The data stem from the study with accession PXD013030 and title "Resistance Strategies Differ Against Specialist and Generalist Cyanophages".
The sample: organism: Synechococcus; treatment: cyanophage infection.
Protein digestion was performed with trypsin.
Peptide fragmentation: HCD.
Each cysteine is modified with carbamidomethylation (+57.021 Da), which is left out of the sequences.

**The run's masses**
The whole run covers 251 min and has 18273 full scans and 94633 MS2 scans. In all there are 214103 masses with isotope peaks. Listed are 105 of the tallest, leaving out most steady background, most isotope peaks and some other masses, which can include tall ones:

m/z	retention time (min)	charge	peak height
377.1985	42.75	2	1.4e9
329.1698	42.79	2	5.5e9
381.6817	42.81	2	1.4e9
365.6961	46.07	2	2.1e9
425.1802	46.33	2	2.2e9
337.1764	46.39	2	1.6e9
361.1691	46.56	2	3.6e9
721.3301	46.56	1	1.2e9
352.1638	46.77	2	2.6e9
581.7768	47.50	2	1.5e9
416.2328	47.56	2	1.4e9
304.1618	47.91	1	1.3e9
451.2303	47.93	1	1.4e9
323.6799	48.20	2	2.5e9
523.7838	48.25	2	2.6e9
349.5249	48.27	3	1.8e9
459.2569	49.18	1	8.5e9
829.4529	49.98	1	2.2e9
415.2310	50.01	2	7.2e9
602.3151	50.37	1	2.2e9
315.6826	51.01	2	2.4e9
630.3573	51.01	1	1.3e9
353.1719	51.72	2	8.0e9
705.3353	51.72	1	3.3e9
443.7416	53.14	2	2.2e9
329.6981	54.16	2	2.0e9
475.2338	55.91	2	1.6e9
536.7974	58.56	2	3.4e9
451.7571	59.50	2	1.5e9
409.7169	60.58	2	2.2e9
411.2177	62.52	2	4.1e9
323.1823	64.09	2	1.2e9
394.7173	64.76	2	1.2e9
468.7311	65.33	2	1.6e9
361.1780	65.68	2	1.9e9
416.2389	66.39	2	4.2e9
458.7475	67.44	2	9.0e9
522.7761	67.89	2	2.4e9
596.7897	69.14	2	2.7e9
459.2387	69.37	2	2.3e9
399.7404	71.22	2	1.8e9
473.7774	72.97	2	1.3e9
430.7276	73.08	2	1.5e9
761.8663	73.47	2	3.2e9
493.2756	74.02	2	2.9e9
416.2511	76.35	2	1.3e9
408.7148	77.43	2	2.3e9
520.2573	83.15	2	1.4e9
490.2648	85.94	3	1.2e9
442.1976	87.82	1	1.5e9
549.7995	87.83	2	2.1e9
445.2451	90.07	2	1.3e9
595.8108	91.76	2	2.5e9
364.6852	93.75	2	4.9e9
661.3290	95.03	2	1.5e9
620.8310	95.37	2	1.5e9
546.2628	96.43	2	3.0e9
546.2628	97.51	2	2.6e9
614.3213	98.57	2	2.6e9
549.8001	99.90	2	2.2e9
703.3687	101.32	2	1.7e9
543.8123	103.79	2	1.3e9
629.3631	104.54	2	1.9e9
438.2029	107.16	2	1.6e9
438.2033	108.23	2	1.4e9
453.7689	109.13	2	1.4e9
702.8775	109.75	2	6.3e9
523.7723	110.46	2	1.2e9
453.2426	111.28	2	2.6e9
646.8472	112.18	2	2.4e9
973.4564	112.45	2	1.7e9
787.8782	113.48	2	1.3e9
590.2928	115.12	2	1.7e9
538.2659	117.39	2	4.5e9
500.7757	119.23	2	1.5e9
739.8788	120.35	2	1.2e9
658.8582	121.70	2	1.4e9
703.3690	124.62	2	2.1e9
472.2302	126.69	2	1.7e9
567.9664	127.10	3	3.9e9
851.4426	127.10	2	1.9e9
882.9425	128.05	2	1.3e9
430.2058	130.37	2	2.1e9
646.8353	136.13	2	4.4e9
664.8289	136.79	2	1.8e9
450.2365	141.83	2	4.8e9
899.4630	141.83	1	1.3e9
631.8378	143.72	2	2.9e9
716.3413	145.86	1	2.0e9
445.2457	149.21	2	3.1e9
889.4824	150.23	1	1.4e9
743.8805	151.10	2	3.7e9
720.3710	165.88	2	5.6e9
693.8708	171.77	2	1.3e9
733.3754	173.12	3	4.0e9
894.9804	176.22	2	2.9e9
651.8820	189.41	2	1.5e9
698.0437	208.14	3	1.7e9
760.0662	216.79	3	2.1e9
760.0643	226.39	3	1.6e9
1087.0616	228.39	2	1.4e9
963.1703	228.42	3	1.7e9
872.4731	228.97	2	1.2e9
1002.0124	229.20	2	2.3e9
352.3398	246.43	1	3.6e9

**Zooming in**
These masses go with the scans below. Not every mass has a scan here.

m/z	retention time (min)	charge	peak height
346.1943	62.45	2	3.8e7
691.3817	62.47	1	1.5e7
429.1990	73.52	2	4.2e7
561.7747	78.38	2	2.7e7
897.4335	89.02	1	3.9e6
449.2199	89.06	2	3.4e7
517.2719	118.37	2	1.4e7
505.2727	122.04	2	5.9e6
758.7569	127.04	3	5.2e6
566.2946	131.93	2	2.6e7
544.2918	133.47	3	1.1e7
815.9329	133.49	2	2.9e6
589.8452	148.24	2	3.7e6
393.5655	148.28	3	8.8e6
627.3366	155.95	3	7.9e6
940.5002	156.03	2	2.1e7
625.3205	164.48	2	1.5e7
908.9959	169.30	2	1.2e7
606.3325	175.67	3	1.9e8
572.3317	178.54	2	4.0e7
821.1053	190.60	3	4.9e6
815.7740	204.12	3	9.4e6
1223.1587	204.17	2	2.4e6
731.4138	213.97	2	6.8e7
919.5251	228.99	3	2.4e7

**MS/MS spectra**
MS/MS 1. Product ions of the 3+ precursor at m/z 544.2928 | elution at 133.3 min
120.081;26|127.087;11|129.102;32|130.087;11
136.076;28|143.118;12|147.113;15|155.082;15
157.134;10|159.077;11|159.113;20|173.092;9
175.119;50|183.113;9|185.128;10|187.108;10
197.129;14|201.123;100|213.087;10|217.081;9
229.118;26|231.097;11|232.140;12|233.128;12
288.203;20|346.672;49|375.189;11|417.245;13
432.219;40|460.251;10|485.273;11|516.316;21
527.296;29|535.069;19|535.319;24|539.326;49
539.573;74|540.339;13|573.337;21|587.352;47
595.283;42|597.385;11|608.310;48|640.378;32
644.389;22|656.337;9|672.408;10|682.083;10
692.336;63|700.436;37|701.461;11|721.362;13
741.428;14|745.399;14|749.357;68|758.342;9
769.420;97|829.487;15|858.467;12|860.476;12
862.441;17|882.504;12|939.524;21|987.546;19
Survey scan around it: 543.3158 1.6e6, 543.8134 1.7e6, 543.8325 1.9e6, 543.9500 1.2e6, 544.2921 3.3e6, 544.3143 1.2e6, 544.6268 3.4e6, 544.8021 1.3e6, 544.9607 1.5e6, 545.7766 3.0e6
Assignments:
ion	m/z
y1	175.119
y4	432.219
y5	595.283
y6	692.336
y6++	346.672
y7	749.357
y8	862.441
b5	527.296
b6	640.378
b7	769.420
b8	882.504
b9	939.524
b2-NH3++	127.087
a7	741.428
immonium Y	136.076
Likeliest peptide: LRDAALELGPYGAER, 0.99

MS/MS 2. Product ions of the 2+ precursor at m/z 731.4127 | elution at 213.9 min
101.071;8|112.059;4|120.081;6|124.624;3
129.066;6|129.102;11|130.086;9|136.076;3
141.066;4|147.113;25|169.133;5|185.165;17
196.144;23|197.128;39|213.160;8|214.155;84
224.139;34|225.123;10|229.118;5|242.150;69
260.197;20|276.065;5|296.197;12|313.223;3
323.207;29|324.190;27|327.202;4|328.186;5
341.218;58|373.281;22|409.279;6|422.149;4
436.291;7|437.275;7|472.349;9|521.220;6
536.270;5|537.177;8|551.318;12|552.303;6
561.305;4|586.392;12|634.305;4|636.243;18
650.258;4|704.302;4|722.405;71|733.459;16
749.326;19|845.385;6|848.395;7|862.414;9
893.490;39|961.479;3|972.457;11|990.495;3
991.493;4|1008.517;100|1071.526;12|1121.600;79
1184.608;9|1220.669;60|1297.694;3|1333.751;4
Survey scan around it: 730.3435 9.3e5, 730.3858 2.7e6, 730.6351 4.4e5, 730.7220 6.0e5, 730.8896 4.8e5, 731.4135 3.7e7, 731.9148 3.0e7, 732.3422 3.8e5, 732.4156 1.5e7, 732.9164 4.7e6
Assignments:
ion	m/z
y1	147.113
y2	260.197
y3	373.281
y4	472.349
y5	586.392
y6	733.459
y7	893.490
y8	1008.517
y9	1121.600
y9++	561.305
y10	1220.669
y11	1333.751
b2	242.150
b3	341.218
y1-H2O	129.102
y1-NH3	130.086
y8-NH3	991.493
b2-H2O	224.139
b2-NH3	225.123
b3-H2O	323.207
b3-NH3	324.190
b4-H2O	436.291
b4-NH3	437.275
b5-H2O	551.318
b5-NH3	552.303
b8-H2O	972.457
b9-H2O	1071.526
b10-H2O	1184.608
b11-H2O	1297.694
a1	101.071
a2	214.155
a3	313.223
p-H2O++	722.405
internal LV-CO	185.165
internal LV	213.160
internal ID	229.118
internal DC	276.065
internal NVL	327.202
internal VID	328.186
internal CFN	422.149
internal CFNV	521.220
internal DCFN	537.177
immonium F	120.081
Likeliest peptide: QLVIDCFNVLLK, 0.99

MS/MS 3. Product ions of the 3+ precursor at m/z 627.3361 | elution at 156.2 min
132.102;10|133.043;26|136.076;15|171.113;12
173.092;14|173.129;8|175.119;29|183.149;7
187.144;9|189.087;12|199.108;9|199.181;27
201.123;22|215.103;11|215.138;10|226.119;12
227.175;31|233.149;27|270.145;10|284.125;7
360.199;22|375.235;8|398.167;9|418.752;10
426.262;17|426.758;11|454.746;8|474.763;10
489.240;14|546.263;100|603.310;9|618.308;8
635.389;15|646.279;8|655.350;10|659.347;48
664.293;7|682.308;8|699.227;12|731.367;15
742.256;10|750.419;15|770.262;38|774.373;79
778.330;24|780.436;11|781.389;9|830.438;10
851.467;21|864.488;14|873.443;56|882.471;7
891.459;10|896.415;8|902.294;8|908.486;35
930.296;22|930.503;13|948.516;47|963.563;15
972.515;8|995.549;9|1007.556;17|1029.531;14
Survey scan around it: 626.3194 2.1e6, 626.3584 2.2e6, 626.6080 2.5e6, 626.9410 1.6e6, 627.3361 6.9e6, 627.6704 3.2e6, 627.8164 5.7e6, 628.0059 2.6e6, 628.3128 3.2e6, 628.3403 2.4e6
Assignments:
ion	m/z
y1	175.119
y3	360.199
y4	489.240
y5	546.263
y6	659.347
y7	774.373
y8	873.443
y9	972.515
y10	1029.531
b2	227.175
b9	851.467
b10	908.486
b11	1007.556
b10-NH3	891.459
a2	199.181
internal LG	171.113
internal VD	215.103
internal PGE	284.125
internal PGEN	398.167
Likeliest peptide: ILVGPGENAGVVDLGEGQR, 0.99

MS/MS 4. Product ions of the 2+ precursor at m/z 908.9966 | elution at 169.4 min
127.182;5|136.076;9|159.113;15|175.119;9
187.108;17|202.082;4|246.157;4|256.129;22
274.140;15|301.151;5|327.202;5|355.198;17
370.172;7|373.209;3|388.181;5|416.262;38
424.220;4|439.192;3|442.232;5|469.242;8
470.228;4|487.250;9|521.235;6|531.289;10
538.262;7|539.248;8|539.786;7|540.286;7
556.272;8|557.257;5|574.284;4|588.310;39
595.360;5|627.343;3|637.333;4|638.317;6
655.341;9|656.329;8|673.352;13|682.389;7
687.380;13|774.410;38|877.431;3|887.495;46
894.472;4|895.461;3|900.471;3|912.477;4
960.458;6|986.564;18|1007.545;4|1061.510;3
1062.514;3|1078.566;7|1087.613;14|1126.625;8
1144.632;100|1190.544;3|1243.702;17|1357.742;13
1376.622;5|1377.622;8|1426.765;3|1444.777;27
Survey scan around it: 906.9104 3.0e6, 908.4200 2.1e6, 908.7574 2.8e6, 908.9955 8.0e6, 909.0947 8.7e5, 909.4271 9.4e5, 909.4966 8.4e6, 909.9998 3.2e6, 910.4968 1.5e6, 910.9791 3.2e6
Assignments:
ion	m/z
y1	175.119
y2	246.157
y4	416.262
y5	531.289
y6	588.310
y7	687.380
y11	1087.613
y12	1144.632
y13	1243.702
y14	1357.742
y15	1444.777
b2	187.108
b3	274.140
b4	373.209
b6	574.284
b7	673.352
y12-H2O	1126.625
y15-H2O	1426.765
b3-H2O	256.129
b4-H2O	355.198
b5-H2O	442.232
b6-H2O	556.272
b6-NH3	557.257
b7-H2O	655.341
b7-NH3	656.329
a2	159.113
p-NH3++	900.471
internal SN	202.082
internal VSN	301.151
internal SVSN	388.181
Likeliest peptide: SVSVSNVGSVLTVGDGIAR, 0.55 or SVSVSNVGSLVTVGDGIAR, 0.45
The order of two neighbouring residues is in doubt.

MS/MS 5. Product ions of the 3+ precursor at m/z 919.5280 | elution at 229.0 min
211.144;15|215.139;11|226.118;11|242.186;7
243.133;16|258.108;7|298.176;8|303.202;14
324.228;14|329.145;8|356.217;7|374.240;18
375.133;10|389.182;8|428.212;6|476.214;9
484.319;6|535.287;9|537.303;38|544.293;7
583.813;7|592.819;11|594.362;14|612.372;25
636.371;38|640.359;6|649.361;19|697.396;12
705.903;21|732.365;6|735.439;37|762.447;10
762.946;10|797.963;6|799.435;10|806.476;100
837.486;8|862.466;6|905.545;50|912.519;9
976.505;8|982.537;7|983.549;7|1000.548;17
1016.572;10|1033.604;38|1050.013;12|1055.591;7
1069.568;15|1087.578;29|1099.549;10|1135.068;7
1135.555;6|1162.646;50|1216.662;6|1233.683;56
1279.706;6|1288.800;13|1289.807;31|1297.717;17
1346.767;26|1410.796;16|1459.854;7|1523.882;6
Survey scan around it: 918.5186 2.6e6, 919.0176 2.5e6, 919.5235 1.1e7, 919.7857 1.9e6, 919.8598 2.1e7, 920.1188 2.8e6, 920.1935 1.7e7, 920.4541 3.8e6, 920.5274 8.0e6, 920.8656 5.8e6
Assignments:
ion	m/z
y3	303.202
y4	374.240
y5	537.303
y6	636.371
y7	735.439
y8	806.476
y9	905.545
y10	1033.604
y11	1162.646
y12	1233.683
y13	1346.767
y14	1459.854
y19++	1016.572
b2	243.133
b3	356.217
b5	612.372
b8	1000.548
b9	1087.578
b9++	544.293
b10++	592.819
b11	1297.717
b11++	649.361
b12	1410.796
b12++	705.903
b13	1523.882
b13++	762.447
b14++	797.963
y12-NH3	1216.662
b5-H2O	594.362
b5-NH3++	298.176
b8-H2O	982.537
b9-H2O	1069.568
b9-H2O++	535.287
b10-H2O++	583.813
b11-H2O	1279.706
b11-H2O++	640.359
b12-NH3++	697.396
a2	215.139
internal PL	211.144
internal LK	242.186
internal EQ	258.108
internal PLI	324.228
internal AEQ	329.145
internal P[Oxidation]QF	389.182
internal AEQV	428.212
internal P[Oxidation]QFS	476.214
b13++ isotope	762.946
b8-H2O isotope	983.549
Likeliest peptide: ELLKQP[Oxidation]QFSPLILAEQVAVVYAGVK, 0.45

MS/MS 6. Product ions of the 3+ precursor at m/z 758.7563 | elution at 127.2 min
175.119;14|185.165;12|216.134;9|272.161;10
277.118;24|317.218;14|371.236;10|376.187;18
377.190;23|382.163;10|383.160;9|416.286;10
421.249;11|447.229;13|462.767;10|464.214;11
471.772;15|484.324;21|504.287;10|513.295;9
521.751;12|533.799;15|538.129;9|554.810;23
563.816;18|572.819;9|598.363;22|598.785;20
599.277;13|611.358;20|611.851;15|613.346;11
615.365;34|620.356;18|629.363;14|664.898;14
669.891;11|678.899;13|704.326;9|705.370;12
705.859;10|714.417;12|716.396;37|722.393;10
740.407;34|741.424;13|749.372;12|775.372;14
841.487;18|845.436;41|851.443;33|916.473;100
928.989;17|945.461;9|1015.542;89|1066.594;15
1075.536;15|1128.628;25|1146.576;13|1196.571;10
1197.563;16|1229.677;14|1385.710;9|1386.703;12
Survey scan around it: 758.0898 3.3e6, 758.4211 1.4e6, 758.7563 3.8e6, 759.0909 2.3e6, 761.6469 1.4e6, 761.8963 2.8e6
Assignments:
ion	m/z
y3	317.218
y4	416.286
y7	716.396
y8	845.436
y9	916.473
y10	1015.542
y11	1128.628
y12	1229.677
b3	371.236
b4	484.324
b5	598.363
b7	841.487
b7++	421.249
b8++	471.772
b10++	572.819
b11++	629.363
b12++	678.899
b13++	714.417
b17++	928.989
b8-H2O++	462.767
b9-H2O++	513.295
b10-H2O++	563.816
b11-H2O++	620.356
b12-H2O++	669.891
Likeliest peptide: RITINKDTTTIVAEGNEVAVK with an M+2 precursor, 0.99

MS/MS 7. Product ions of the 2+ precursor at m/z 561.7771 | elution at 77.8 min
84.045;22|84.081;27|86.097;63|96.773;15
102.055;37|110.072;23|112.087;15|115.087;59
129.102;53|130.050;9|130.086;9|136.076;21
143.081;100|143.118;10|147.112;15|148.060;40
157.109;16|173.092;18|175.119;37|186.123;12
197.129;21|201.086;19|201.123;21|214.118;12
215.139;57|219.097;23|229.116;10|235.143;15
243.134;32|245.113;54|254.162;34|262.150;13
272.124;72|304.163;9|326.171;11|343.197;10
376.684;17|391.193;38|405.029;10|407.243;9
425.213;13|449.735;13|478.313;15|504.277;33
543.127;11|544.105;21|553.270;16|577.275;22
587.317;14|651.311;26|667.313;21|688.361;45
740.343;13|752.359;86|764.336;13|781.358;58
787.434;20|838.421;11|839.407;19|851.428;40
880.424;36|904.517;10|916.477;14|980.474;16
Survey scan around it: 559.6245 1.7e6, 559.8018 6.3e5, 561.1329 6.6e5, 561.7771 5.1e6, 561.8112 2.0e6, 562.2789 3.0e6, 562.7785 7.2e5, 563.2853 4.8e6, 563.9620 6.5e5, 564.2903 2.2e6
Assignments:
ion	m/z
y1	175.119
y2	262.150
y3	425.213
y4	553.270
y5	667.313
y6	781.358
y7	880.424
b2	243.134
y1-H2O	157.109
y6-NH3	764.336
a1	102.055
a2	215.139
immonium E-H2O	84.045
immonium L/I	86.097
immonium R-NH3	112.087
immonium Y	136.076
Likeliest peptide: ELVNNQYSR, 0.90

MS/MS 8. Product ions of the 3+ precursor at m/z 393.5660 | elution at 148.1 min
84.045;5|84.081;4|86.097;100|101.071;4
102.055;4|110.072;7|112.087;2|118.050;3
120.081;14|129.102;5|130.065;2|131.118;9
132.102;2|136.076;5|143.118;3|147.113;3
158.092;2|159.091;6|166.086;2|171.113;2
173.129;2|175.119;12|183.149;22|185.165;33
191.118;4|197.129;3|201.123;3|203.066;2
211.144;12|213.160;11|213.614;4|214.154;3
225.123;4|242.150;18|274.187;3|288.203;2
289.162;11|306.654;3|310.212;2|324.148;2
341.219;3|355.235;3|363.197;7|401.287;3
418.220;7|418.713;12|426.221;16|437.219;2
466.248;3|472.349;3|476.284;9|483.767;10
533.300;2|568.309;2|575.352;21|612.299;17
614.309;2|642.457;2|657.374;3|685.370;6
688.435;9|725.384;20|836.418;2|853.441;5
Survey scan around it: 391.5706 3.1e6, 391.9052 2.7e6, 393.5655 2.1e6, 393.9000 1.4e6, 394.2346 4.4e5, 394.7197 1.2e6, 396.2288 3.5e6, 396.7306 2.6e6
Assignments:
ion	m/z
y1	175.119
y3	289.162
y4	426.221
y4++	213.614
y5	612.299
y5++	306.654
y6	725.384
y6++	363.197
y7	853.441
y8++	483.767
y9++	533.300
b2	213.160
y1-NH3	158.092
y7-NH3	836.418
y7-NH3++	418.713
a2	185.165
internal LQ-CO	214.154
internal LQ	242.150
internal WH	324.148
internal VLQ	341.219
internal LQI	355.235
immonium Q-NH3	84.045
immonium L/I	86.097
immonium Q	101.071
immonium H	110.072
immonium R-NH3	112.087
immonium W	159.091
Likeliest peptide: IVLQIWHGGR, 0.99

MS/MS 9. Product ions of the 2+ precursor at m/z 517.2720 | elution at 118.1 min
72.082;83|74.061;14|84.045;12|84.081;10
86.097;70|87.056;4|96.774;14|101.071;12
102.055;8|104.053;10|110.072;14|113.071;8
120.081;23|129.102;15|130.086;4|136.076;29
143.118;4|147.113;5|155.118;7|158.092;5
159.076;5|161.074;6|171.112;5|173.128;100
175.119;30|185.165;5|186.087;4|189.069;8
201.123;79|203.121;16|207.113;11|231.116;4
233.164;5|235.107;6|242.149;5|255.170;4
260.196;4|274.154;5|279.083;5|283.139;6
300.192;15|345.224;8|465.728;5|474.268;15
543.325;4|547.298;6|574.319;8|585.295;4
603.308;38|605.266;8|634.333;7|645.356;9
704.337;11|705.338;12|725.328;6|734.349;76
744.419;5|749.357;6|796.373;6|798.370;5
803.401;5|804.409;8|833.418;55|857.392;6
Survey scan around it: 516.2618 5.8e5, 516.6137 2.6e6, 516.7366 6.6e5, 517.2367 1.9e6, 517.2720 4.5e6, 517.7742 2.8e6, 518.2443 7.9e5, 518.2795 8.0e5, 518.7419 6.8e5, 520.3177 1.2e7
Assignments:
ion	m/z
y1	175.119
y3	345.224
y4	474.268
y5	603.308
y6	734.349
y7	833.418
b2	201.123
b3	300.192
y1-NH3	158.092
y5-H2O	585.295
a2	173.128
internal VA-CO	143.118
internal VA	171.112
internal VM-CO	203.121
internal VM	231.116
immonium V	72.082
immonium E-H2O	84.045
immonium L/I	86.097
immonium E	102.055
immonium M	104.053
Likeliest peptide: SLVMEEVAR, 0.99

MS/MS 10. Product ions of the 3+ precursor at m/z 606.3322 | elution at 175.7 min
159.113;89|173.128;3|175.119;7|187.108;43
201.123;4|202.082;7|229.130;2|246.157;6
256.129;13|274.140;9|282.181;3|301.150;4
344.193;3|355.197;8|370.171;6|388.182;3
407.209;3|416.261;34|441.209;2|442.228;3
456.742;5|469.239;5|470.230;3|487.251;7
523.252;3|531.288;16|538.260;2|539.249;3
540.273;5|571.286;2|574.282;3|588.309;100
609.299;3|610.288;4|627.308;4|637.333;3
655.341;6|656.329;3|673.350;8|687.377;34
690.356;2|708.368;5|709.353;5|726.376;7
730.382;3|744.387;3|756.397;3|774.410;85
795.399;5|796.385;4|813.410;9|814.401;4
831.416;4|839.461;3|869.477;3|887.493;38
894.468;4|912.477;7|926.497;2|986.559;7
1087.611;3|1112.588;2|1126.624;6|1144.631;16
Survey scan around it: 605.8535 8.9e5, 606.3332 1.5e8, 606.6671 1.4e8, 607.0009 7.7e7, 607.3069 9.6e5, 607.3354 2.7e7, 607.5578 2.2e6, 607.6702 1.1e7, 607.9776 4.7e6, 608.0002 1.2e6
Assignments:
ion	m/z
y1	175.119
y2	246.157
y4	416.261
y5	531.288
y6	588.309
y7	687.377
y7++	344.193
y9	887.493
y11	1087.611
y12	1144.631
b2	187.108
b3	274.140
b6	574.282
b7	673.350
y2-NH3	229.130
y6-NH3	571.286
y9-H2O	869.477
y12-H2O	1126.624
b3-H2O	256.129
b4-H2O	355.197
b5-H2O	442.228
b7-H2O	655.341
b7-NH3	656.329
b10-H2O	912.477
b12-H2O	1112.588
a2	159.113
internal SL-CO	173.128
internal SL	201.123
internal SN	202.082
internal VSN	301.150
internal SVSN	388.182
Likeliest peptide: SVSVSNVGSLVTVGDGIAR, 0.45 or SVSVSNVGSVLTVGDGIAR, 0.25
The order of two neighbouring residues is in doubt.

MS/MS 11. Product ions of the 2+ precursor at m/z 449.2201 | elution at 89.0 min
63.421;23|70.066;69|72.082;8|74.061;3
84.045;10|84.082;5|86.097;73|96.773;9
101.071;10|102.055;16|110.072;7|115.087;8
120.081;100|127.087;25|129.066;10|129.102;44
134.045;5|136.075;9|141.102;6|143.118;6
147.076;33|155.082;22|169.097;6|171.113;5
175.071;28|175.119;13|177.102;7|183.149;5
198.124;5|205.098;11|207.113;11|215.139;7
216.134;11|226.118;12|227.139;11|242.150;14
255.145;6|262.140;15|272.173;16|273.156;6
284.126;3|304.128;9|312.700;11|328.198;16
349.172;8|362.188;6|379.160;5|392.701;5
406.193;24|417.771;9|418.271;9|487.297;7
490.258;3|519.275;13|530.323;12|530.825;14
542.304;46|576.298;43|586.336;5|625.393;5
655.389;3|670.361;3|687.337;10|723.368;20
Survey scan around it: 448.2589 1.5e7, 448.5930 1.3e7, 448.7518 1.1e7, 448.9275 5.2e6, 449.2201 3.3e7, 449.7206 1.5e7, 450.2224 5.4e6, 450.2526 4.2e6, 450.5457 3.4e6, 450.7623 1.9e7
Assignments:
ion	m/z
y1	134.045
y2	262.140
y3	349.172
y4	406.193
y5	519.275
y6	576.298
y7	723.368
y7++	362.188
b2	175.071
b4	379.160
b3-H2O	304.128
a2	147.076
internal GSK-H2O	255.145
internal GSK	273.156
immonium K-NH3	84.082
immonium L/I	86.097
immonium F	120.081
Likeliest peptide: SSFGLGSKD, 0.99

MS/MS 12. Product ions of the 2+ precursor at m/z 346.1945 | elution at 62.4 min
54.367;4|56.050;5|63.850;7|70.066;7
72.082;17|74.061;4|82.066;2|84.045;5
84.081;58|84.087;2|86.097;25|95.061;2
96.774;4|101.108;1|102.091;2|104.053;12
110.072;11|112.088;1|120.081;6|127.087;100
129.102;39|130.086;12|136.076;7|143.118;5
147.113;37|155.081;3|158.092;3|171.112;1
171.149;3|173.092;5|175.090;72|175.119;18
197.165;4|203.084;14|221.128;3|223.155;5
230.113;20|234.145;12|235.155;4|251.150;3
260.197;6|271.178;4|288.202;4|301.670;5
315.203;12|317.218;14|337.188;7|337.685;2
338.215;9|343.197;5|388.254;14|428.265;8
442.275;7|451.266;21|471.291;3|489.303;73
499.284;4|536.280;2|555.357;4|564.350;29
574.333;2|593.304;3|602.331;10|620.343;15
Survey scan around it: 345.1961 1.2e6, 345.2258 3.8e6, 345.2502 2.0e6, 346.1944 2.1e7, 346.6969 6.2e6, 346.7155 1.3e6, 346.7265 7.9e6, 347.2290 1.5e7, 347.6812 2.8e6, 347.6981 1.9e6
Assignments:
ion	m/z
y1	147.113
y2	260.197
y3	317.218
y4	388.254
y5	489.303
y6	620.343
b2	203.084
y1-H2O	129.102
y1-NH3	130.086
y5-H2O	471.291
y6-H2O	602.331
y6-H2O++	301.670
a2	175.090
p-H2O++	337.188
internal TAG	230.113
internal TAGI	343.197
immonium T	74.061
immonium K-NH3	84.081
immonium L/I	86.097
immonium K	101.108
immonium M	104.053
Likeliest peptide: AMTAGIK, 0.99

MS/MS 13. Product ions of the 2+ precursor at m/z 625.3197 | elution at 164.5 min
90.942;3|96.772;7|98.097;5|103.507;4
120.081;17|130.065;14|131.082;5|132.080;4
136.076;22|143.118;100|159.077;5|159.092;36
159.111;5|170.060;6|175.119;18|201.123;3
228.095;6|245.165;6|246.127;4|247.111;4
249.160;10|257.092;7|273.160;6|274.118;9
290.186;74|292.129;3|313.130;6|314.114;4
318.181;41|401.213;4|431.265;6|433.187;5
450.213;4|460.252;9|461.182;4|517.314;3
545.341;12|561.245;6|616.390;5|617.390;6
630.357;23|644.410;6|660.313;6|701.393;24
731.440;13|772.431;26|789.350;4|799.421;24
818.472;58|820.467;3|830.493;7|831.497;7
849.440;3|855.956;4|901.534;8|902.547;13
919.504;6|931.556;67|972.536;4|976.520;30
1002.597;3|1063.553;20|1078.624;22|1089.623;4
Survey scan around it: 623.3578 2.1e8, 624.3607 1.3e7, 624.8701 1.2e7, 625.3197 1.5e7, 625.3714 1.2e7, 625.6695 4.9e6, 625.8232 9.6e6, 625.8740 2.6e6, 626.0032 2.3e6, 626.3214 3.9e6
Assignments:
ion	m/z
y1	175.119
y4	460.252
y6	630.357
y7	701.393
y8	772.431
y9	919.504
y10	976.520
y11	1063.553
b2	274.118
b3-H2O	313.130
internal SGF	292.129
immonium F	120.081
immonium W	159.092
Likeliest peptide: WSGFAAGLGVER, 0.99

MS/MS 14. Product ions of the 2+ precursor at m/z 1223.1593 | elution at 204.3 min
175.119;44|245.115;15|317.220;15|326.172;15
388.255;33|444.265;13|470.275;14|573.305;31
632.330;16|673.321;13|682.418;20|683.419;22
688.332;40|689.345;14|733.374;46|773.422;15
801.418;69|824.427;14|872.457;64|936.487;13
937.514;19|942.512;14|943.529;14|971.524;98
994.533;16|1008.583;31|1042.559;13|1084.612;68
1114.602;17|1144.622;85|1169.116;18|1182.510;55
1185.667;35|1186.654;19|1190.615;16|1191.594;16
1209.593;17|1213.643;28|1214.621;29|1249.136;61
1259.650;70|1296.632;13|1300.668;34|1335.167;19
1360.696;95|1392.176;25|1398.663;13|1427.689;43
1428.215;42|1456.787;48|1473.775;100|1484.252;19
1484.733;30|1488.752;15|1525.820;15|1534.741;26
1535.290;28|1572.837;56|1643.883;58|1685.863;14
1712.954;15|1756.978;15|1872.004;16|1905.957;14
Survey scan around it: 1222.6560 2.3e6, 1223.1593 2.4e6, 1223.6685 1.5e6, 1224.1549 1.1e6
Assignments:
ion	m/z
y3	317.220
y4	388.255
y6	632.330
y7	733.374
y11	1144.622
y12	1259.650
y13	1360.696
y14	1473.775
y15	1572.837
y16	1643.883
y17	1756.978
y18	1872.004
y18++	936.487
b4	444.265
b5	573.305
b6	688.332
b7	801.418
b8	872.457
b9	971.524
b10	1084.612
b11	1185.667
b12	1300.668
y9-NH3	942.512
a7	773.422
a9	943.529
p-H2O++	1213.643
Likeliest peptide: KAMLEDIAVLTN[Deamidated]GQLITEDAGLK with an M+1 precursor, 0.90

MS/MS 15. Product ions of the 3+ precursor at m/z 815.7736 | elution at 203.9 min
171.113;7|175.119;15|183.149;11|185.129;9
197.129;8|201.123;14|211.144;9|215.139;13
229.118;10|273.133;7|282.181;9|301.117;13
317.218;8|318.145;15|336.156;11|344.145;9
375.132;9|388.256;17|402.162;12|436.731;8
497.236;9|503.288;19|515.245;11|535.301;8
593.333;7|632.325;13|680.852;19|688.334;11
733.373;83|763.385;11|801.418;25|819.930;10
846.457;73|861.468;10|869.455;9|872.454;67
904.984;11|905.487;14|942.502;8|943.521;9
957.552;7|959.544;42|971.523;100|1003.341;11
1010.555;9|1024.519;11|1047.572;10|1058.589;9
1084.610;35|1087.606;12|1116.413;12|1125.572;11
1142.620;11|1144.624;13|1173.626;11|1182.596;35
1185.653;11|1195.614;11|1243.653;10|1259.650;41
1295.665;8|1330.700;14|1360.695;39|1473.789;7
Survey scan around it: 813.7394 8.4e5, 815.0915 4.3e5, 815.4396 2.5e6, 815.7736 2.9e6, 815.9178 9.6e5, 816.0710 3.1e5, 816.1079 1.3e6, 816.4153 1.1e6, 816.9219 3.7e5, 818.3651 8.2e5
Assignments:
ion	m/z
y3	317.218
y4	388.256
y5	503.288
y6	632.325
y7	733.373
y8	846.457
y9	959.544
y10	1087.606
y11	1144.624
y12	1259.650
y13	1360.695
y13++	680.852
y14	1473.789
b6	688.334
b7	801.418
b8	872.454
b8++	436.731
b9	971.523
b10	1084.610
b11	1185.653
b11++	593.333
y10-H2O++	535.301
b6-NH3++	336.156
internal AV	171.113
internal IA	185.129
internal LT-H2O	197.129
internal DI-CO	201.123
internal LT	215.139
internal DI	229.118
internal N[Deamidated]GQ	301.117
internal TN[Deamidated]GQ	402.162
Likeliest peptide: KAMLEDIAVLTN[Deamidated]GQLITEDAGLK with an M+1 precursor, 0.90

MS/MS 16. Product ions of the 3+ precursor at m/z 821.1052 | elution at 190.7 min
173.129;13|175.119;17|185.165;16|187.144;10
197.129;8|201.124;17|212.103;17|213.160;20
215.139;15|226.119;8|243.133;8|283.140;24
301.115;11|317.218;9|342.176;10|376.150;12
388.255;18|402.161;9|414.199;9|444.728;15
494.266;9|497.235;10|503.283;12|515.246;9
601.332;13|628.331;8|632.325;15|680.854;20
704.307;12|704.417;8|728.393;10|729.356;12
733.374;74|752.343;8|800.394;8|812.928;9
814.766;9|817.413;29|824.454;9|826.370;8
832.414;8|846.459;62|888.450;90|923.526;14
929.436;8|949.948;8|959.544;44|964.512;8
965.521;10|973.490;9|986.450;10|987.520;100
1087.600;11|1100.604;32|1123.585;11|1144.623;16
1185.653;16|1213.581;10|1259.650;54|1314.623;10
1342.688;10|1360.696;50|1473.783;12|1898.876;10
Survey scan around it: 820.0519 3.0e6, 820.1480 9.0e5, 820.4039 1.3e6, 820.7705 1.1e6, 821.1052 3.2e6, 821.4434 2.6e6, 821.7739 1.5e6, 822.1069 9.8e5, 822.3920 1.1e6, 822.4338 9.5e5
Assignments:
ion	m/z
y3	317.218
y4	388.255
y5	503.283
y6	632.325
y7	733.374
y8	846.459
y9	959.544
y10	1087.600
y11	1144.623
y12	1259.650
y13	1360.696
y13++	680.854
y14	1473.783
b7	817.413
b8	888.450
b8++	444.728
b9	987.520
b9++	494.266
b10	1100.604
b11++	601.332
y13-H2O	1342.688
y14-H2O++	728.393
b7-NH3	800.394
b8-CH4SO	824.454
b9-CH4SO	923.526
p-H2O+++	814.766
internal VL-CO	185.165
internal LT-CO	187.144
internal LT-H2O	197.129
internal VL	213.160
internal LT	215.139
internal LE	243.133
internal N[Deamidated]GQ	301.115
internal TN[Deamidated]GQ	402.161
internal N[Deamidated]GQL	414.199
Likeliest peptide: KAM[Oxidation]LEDIAVLTN[Deamidated]GQLITEDAGLK with an M+1 precursor, 0.90

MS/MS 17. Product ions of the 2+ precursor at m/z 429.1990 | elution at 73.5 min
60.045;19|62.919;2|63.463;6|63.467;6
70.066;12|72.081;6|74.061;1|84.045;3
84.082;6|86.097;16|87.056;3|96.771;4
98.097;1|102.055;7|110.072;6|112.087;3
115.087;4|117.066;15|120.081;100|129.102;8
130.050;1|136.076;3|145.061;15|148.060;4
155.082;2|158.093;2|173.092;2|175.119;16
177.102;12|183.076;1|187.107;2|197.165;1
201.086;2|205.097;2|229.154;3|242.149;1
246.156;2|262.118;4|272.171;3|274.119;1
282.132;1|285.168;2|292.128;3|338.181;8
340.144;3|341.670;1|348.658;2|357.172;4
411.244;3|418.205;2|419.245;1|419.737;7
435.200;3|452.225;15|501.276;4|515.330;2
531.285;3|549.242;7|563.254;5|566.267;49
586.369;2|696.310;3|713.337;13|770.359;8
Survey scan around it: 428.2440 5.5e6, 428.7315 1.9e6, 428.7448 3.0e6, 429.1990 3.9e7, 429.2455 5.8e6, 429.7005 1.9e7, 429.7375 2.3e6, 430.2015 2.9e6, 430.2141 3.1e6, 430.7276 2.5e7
Assignments:
ion	m/z
y1	175.119
y2	338.181
y3	452.225
y4	566.267
y5	713.337
y5++	357.172
y6	770.359
b2	145.061
b3	292.128
y1-NH3	158.093
y3-NH3	435.200
y4-NH3	549.242
y5-NH3	696.310
y5-NH3++	348.658
b3-H2O	274.119
a1	60.045
a2	117.066
internal GF-CO	177.102
internal GF	205.097
internal FN	262.118
immonium N	87.056
immonium R-NH3	112.087
immonium F	120.081
immonium Y	136.076
Likeliest peptide: SGFNNYR, 0.99

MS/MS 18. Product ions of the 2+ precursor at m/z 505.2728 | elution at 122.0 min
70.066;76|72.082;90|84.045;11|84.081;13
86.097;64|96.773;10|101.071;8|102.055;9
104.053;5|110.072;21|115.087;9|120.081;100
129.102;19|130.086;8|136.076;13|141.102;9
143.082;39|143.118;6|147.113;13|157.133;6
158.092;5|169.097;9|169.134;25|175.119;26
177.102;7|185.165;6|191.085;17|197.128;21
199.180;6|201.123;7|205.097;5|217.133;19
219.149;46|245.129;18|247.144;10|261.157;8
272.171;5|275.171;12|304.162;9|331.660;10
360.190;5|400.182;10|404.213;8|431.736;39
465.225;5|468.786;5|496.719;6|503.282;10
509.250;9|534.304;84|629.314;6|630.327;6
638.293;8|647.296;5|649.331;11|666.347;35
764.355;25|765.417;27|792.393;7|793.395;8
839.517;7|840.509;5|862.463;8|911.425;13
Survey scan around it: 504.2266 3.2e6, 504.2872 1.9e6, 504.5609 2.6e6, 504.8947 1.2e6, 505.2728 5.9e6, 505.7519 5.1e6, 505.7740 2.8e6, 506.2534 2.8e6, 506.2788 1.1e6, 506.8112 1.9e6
Assignments:
ion	m/z
y1	147.113
y3	275.171
y4	404.213
y5	503.282
y6	666.347
y7	765.417
y8	862.463
y8++	431.736
b2	245.129
b7	792.393
y1-H2O	129.102
y1-NH3	130.086
y2-NH3	201.123
a2	217.133
internal PV-CO	169.134
internal PV	197.128
internal PVY	360.190
immonium P	70.066
immonium V	72.082
immonium E-H2O	84.045
immonium K-NH3	84.081
immonium E	102.055
immonium F	120.081
immonium Y	136.076
Likeliest peptide: FPVYVEGAK, 0.99

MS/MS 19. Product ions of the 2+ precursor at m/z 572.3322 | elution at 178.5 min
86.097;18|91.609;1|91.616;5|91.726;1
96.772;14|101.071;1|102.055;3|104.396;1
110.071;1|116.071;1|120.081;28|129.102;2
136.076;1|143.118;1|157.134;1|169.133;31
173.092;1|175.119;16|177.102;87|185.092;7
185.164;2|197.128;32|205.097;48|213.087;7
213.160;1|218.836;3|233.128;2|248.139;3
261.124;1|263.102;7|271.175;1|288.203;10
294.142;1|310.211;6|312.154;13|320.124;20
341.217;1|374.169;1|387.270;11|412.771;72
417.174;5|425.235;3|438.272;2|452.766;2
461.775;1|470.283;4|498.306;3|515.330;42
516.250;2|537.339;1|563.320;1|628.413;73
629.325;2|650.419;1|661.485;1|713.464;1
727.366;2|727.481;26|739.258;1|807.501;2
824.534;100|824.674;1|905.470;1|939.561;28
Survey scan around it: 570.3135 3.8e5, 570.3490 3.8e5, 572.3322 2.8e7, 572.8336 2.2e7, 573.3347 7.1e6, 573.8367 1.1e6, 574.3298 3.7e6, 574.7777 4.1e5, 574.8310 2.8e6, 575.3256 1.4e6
Assignments:
ion	m/z
y1	175.119
y2	288.203
y3	387.270
y4	515.330
y5	628.413
y6	727.481
y7	824.534
y7++	412.771
y8	939.561
y8++	470.283
b2	205.097
b3	320.124
b4	417.174
b5	516.250
b6	629.325
y2-NH3	271.175
y4-NH3	498.306
y7-NH3	807.501
y8-NH3++	461.775
a2	177.102
p-H2O++	563.320
internal PV-CO	169.133
internal DP-CO	185.092
internal VI-CO	185.164
internal PV	197.128
internal DP	213.087
internal VI	213.160
internal FD	263.102
internal PVI	310.211
internal DPV	312.154
internal VIQ	341.217
internal DPVI	425.235
internal PVIQ	438.272
internal PVIQV	537.339
internal PVIQVL	650.419
immonium L/I	86.097
immonium Q	101.071
immonium F	120.081
Likeliest peptide: GFDPVIQVLR, 0.99

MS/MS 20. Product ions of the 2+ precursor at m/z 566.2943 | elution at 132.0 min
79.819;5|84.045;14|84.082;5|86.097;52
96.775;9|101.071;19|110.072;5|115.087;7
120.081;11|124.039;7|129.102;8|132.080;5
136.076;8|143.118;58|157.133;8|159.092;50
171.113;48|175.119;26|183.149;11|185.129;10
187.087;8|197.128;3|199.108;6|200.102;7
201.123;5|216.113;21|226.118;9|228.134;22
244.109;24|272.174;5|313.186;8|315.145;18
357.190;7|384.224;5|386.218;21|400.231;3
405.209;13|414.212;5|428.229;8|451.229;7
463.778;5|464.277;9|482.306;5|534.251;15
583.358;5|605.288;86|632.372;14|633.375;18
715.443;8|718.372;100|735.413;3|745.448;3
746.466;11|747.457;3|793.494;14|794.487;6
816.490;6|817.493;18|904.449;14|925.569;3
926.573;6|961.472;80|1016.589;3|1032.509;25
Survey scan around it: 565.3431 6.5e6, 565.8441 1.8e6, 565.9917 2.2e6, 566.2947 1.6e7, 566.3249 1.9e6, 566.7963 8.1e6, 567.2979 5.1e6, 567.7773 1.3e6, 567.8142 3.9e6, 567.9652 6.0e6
Assignments:
ion	m/z
y1	175.119
y3	405.209
y4	534.251
y5	605.288
y6	718.372
y7	904.449
y8	961.472
y9	1032.509
b2	171.113
b3	228.134
b4	414.212
a2	143.118
a4	386.218
internal LA-CO	157.133
internal LA	185.129
internal GW-CO	216.113
internal GW	244.109
internal AGW	315.145
internal GWL	357.190
internal AGWL	428.229
immonium E-H2O	84.045
immonium L/I	86.097
immonium W	159.092
Likeliest peptide: VAGWLAETER, 0.99

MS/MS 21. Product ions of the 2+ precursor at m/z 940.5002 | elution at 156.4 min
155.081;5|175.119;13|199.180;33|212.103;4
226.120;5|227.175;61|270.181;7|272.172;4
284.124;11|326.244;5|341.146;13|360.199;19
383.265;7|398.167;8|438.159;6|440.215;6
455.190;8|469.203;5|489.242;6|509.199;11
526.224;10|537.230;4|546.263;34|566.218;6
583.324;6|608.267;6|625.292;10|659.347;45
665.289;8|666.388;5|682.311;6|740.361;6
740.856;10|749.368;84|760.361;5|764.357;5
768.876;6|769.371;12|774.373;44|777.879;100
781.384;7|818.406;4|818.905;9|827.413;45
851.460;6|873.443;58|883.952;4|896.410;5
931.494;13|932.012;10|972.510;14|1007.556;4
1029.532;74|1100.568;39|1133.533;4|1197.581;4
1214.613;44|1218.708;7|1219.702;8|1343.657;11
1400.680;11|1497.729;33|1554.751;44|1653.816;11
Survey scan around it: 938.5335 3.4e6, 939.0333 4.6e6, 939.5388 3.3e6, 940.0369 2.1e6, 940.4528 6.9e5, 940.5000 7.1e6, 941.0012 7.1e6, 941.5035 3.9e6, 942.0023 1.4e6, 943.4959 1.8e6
Same neutral mass as scan 3, in a different charge state and at about the same time. Recurring here: scan 3's y3, y4, y5, y6, y7, y8, y9 and y10.
Assignments:
ion	m/z
y1	175.119
y3	360.199
y4	489.242
y5	546.263
y6	659.347
y7	774.373
y8	873.443
y9	972.510
y10	1029.532
y11	1100.568
y12	1214.613
y13	1343.657
y14	1400.680
y15	1497.729
y15++	749.368
y16	1554.751
y16++	777.879
y17	1653.816
y17++	827.413
y18++	883.952
b2	227.175
b3	326.244
b4	383.265
b7	666.388
b9	851.460
b11	1007.556
y12-NH3	1197.581
y15-H2O++	740.361
y15-NH3++	740.856
y16-H2O++	768.876
y16-NH3++	769.371
y17-H2O++	818.406
y17-NH3++	818.905
a2	199.180
p-H2O++	931.494
internal GP	155.081
internal GPG	212.103
internal LVG	270.181
internal PGE	284.124
internal GPGE	341.146
internal PGEN	398.167
internal PGENA	469.203
internal PGENAG	526.224
Likeliest peptide: ILVGPGENAGVVDLGEGQR, 0.99

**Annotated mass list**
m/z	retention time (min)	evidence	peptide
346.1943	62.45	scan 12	AMTAGIK
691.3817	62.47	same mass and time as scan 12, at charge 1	AMTAGIK
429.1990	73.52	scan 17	SGFNNYR
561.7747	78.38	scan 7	ELVNNQYSR
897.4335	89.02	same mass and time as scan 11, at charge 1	SSFGLGSKD
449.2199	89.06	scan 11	SSFGLGSKD
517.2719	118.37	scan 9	SLVMEEVAR
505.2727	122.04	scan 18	FPVYVEGAK
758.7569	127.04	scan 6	RITINKDTTTIVAEGNEVAVK with an M+2 precursor
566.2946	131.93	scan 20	VAGWLAETER
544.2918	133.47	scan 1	LRDAALELGPYGAER
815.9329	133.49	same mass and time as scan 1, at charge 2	LRDAALELGPYGAER
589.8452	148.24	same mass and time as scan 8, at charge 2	IVLQIWHGGR
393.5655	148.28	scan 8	IVLQIWHGGR
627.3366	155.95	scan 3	ILVGPGENAGVVDLGEGQR
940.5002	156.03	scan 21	ILVGPGENAGVVDLGEGQR
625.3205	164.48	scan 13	WSGFAAGLGVER
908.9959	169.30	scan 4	SVSVSNVGSVLTVGDGIAR (uncertain)
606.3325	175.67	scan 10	SVSVSNVGSLVTVGDGIAR (only a guess)
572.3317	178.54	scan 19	GFDPVIQVLR
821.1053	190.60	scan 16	KAM[Oxidation]LEDIAVLTN[Deamidated]GQLITEDAGLK with an M+1 precursor
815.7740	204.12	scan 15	KAMLEDIAVLTN[Deamidated]GQLITEDAGLK with an M+1 precursor
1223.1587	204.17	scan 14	KAMLEDIAVLTN[Deamidated]GQLITEDAGLK with an M+1 precursor
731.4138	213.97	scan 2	QLVIDCFNVLLK
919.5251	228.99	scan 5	ELLKQP[Oxidation]QFSPLILAEQVAVVYAGVK (only a guess)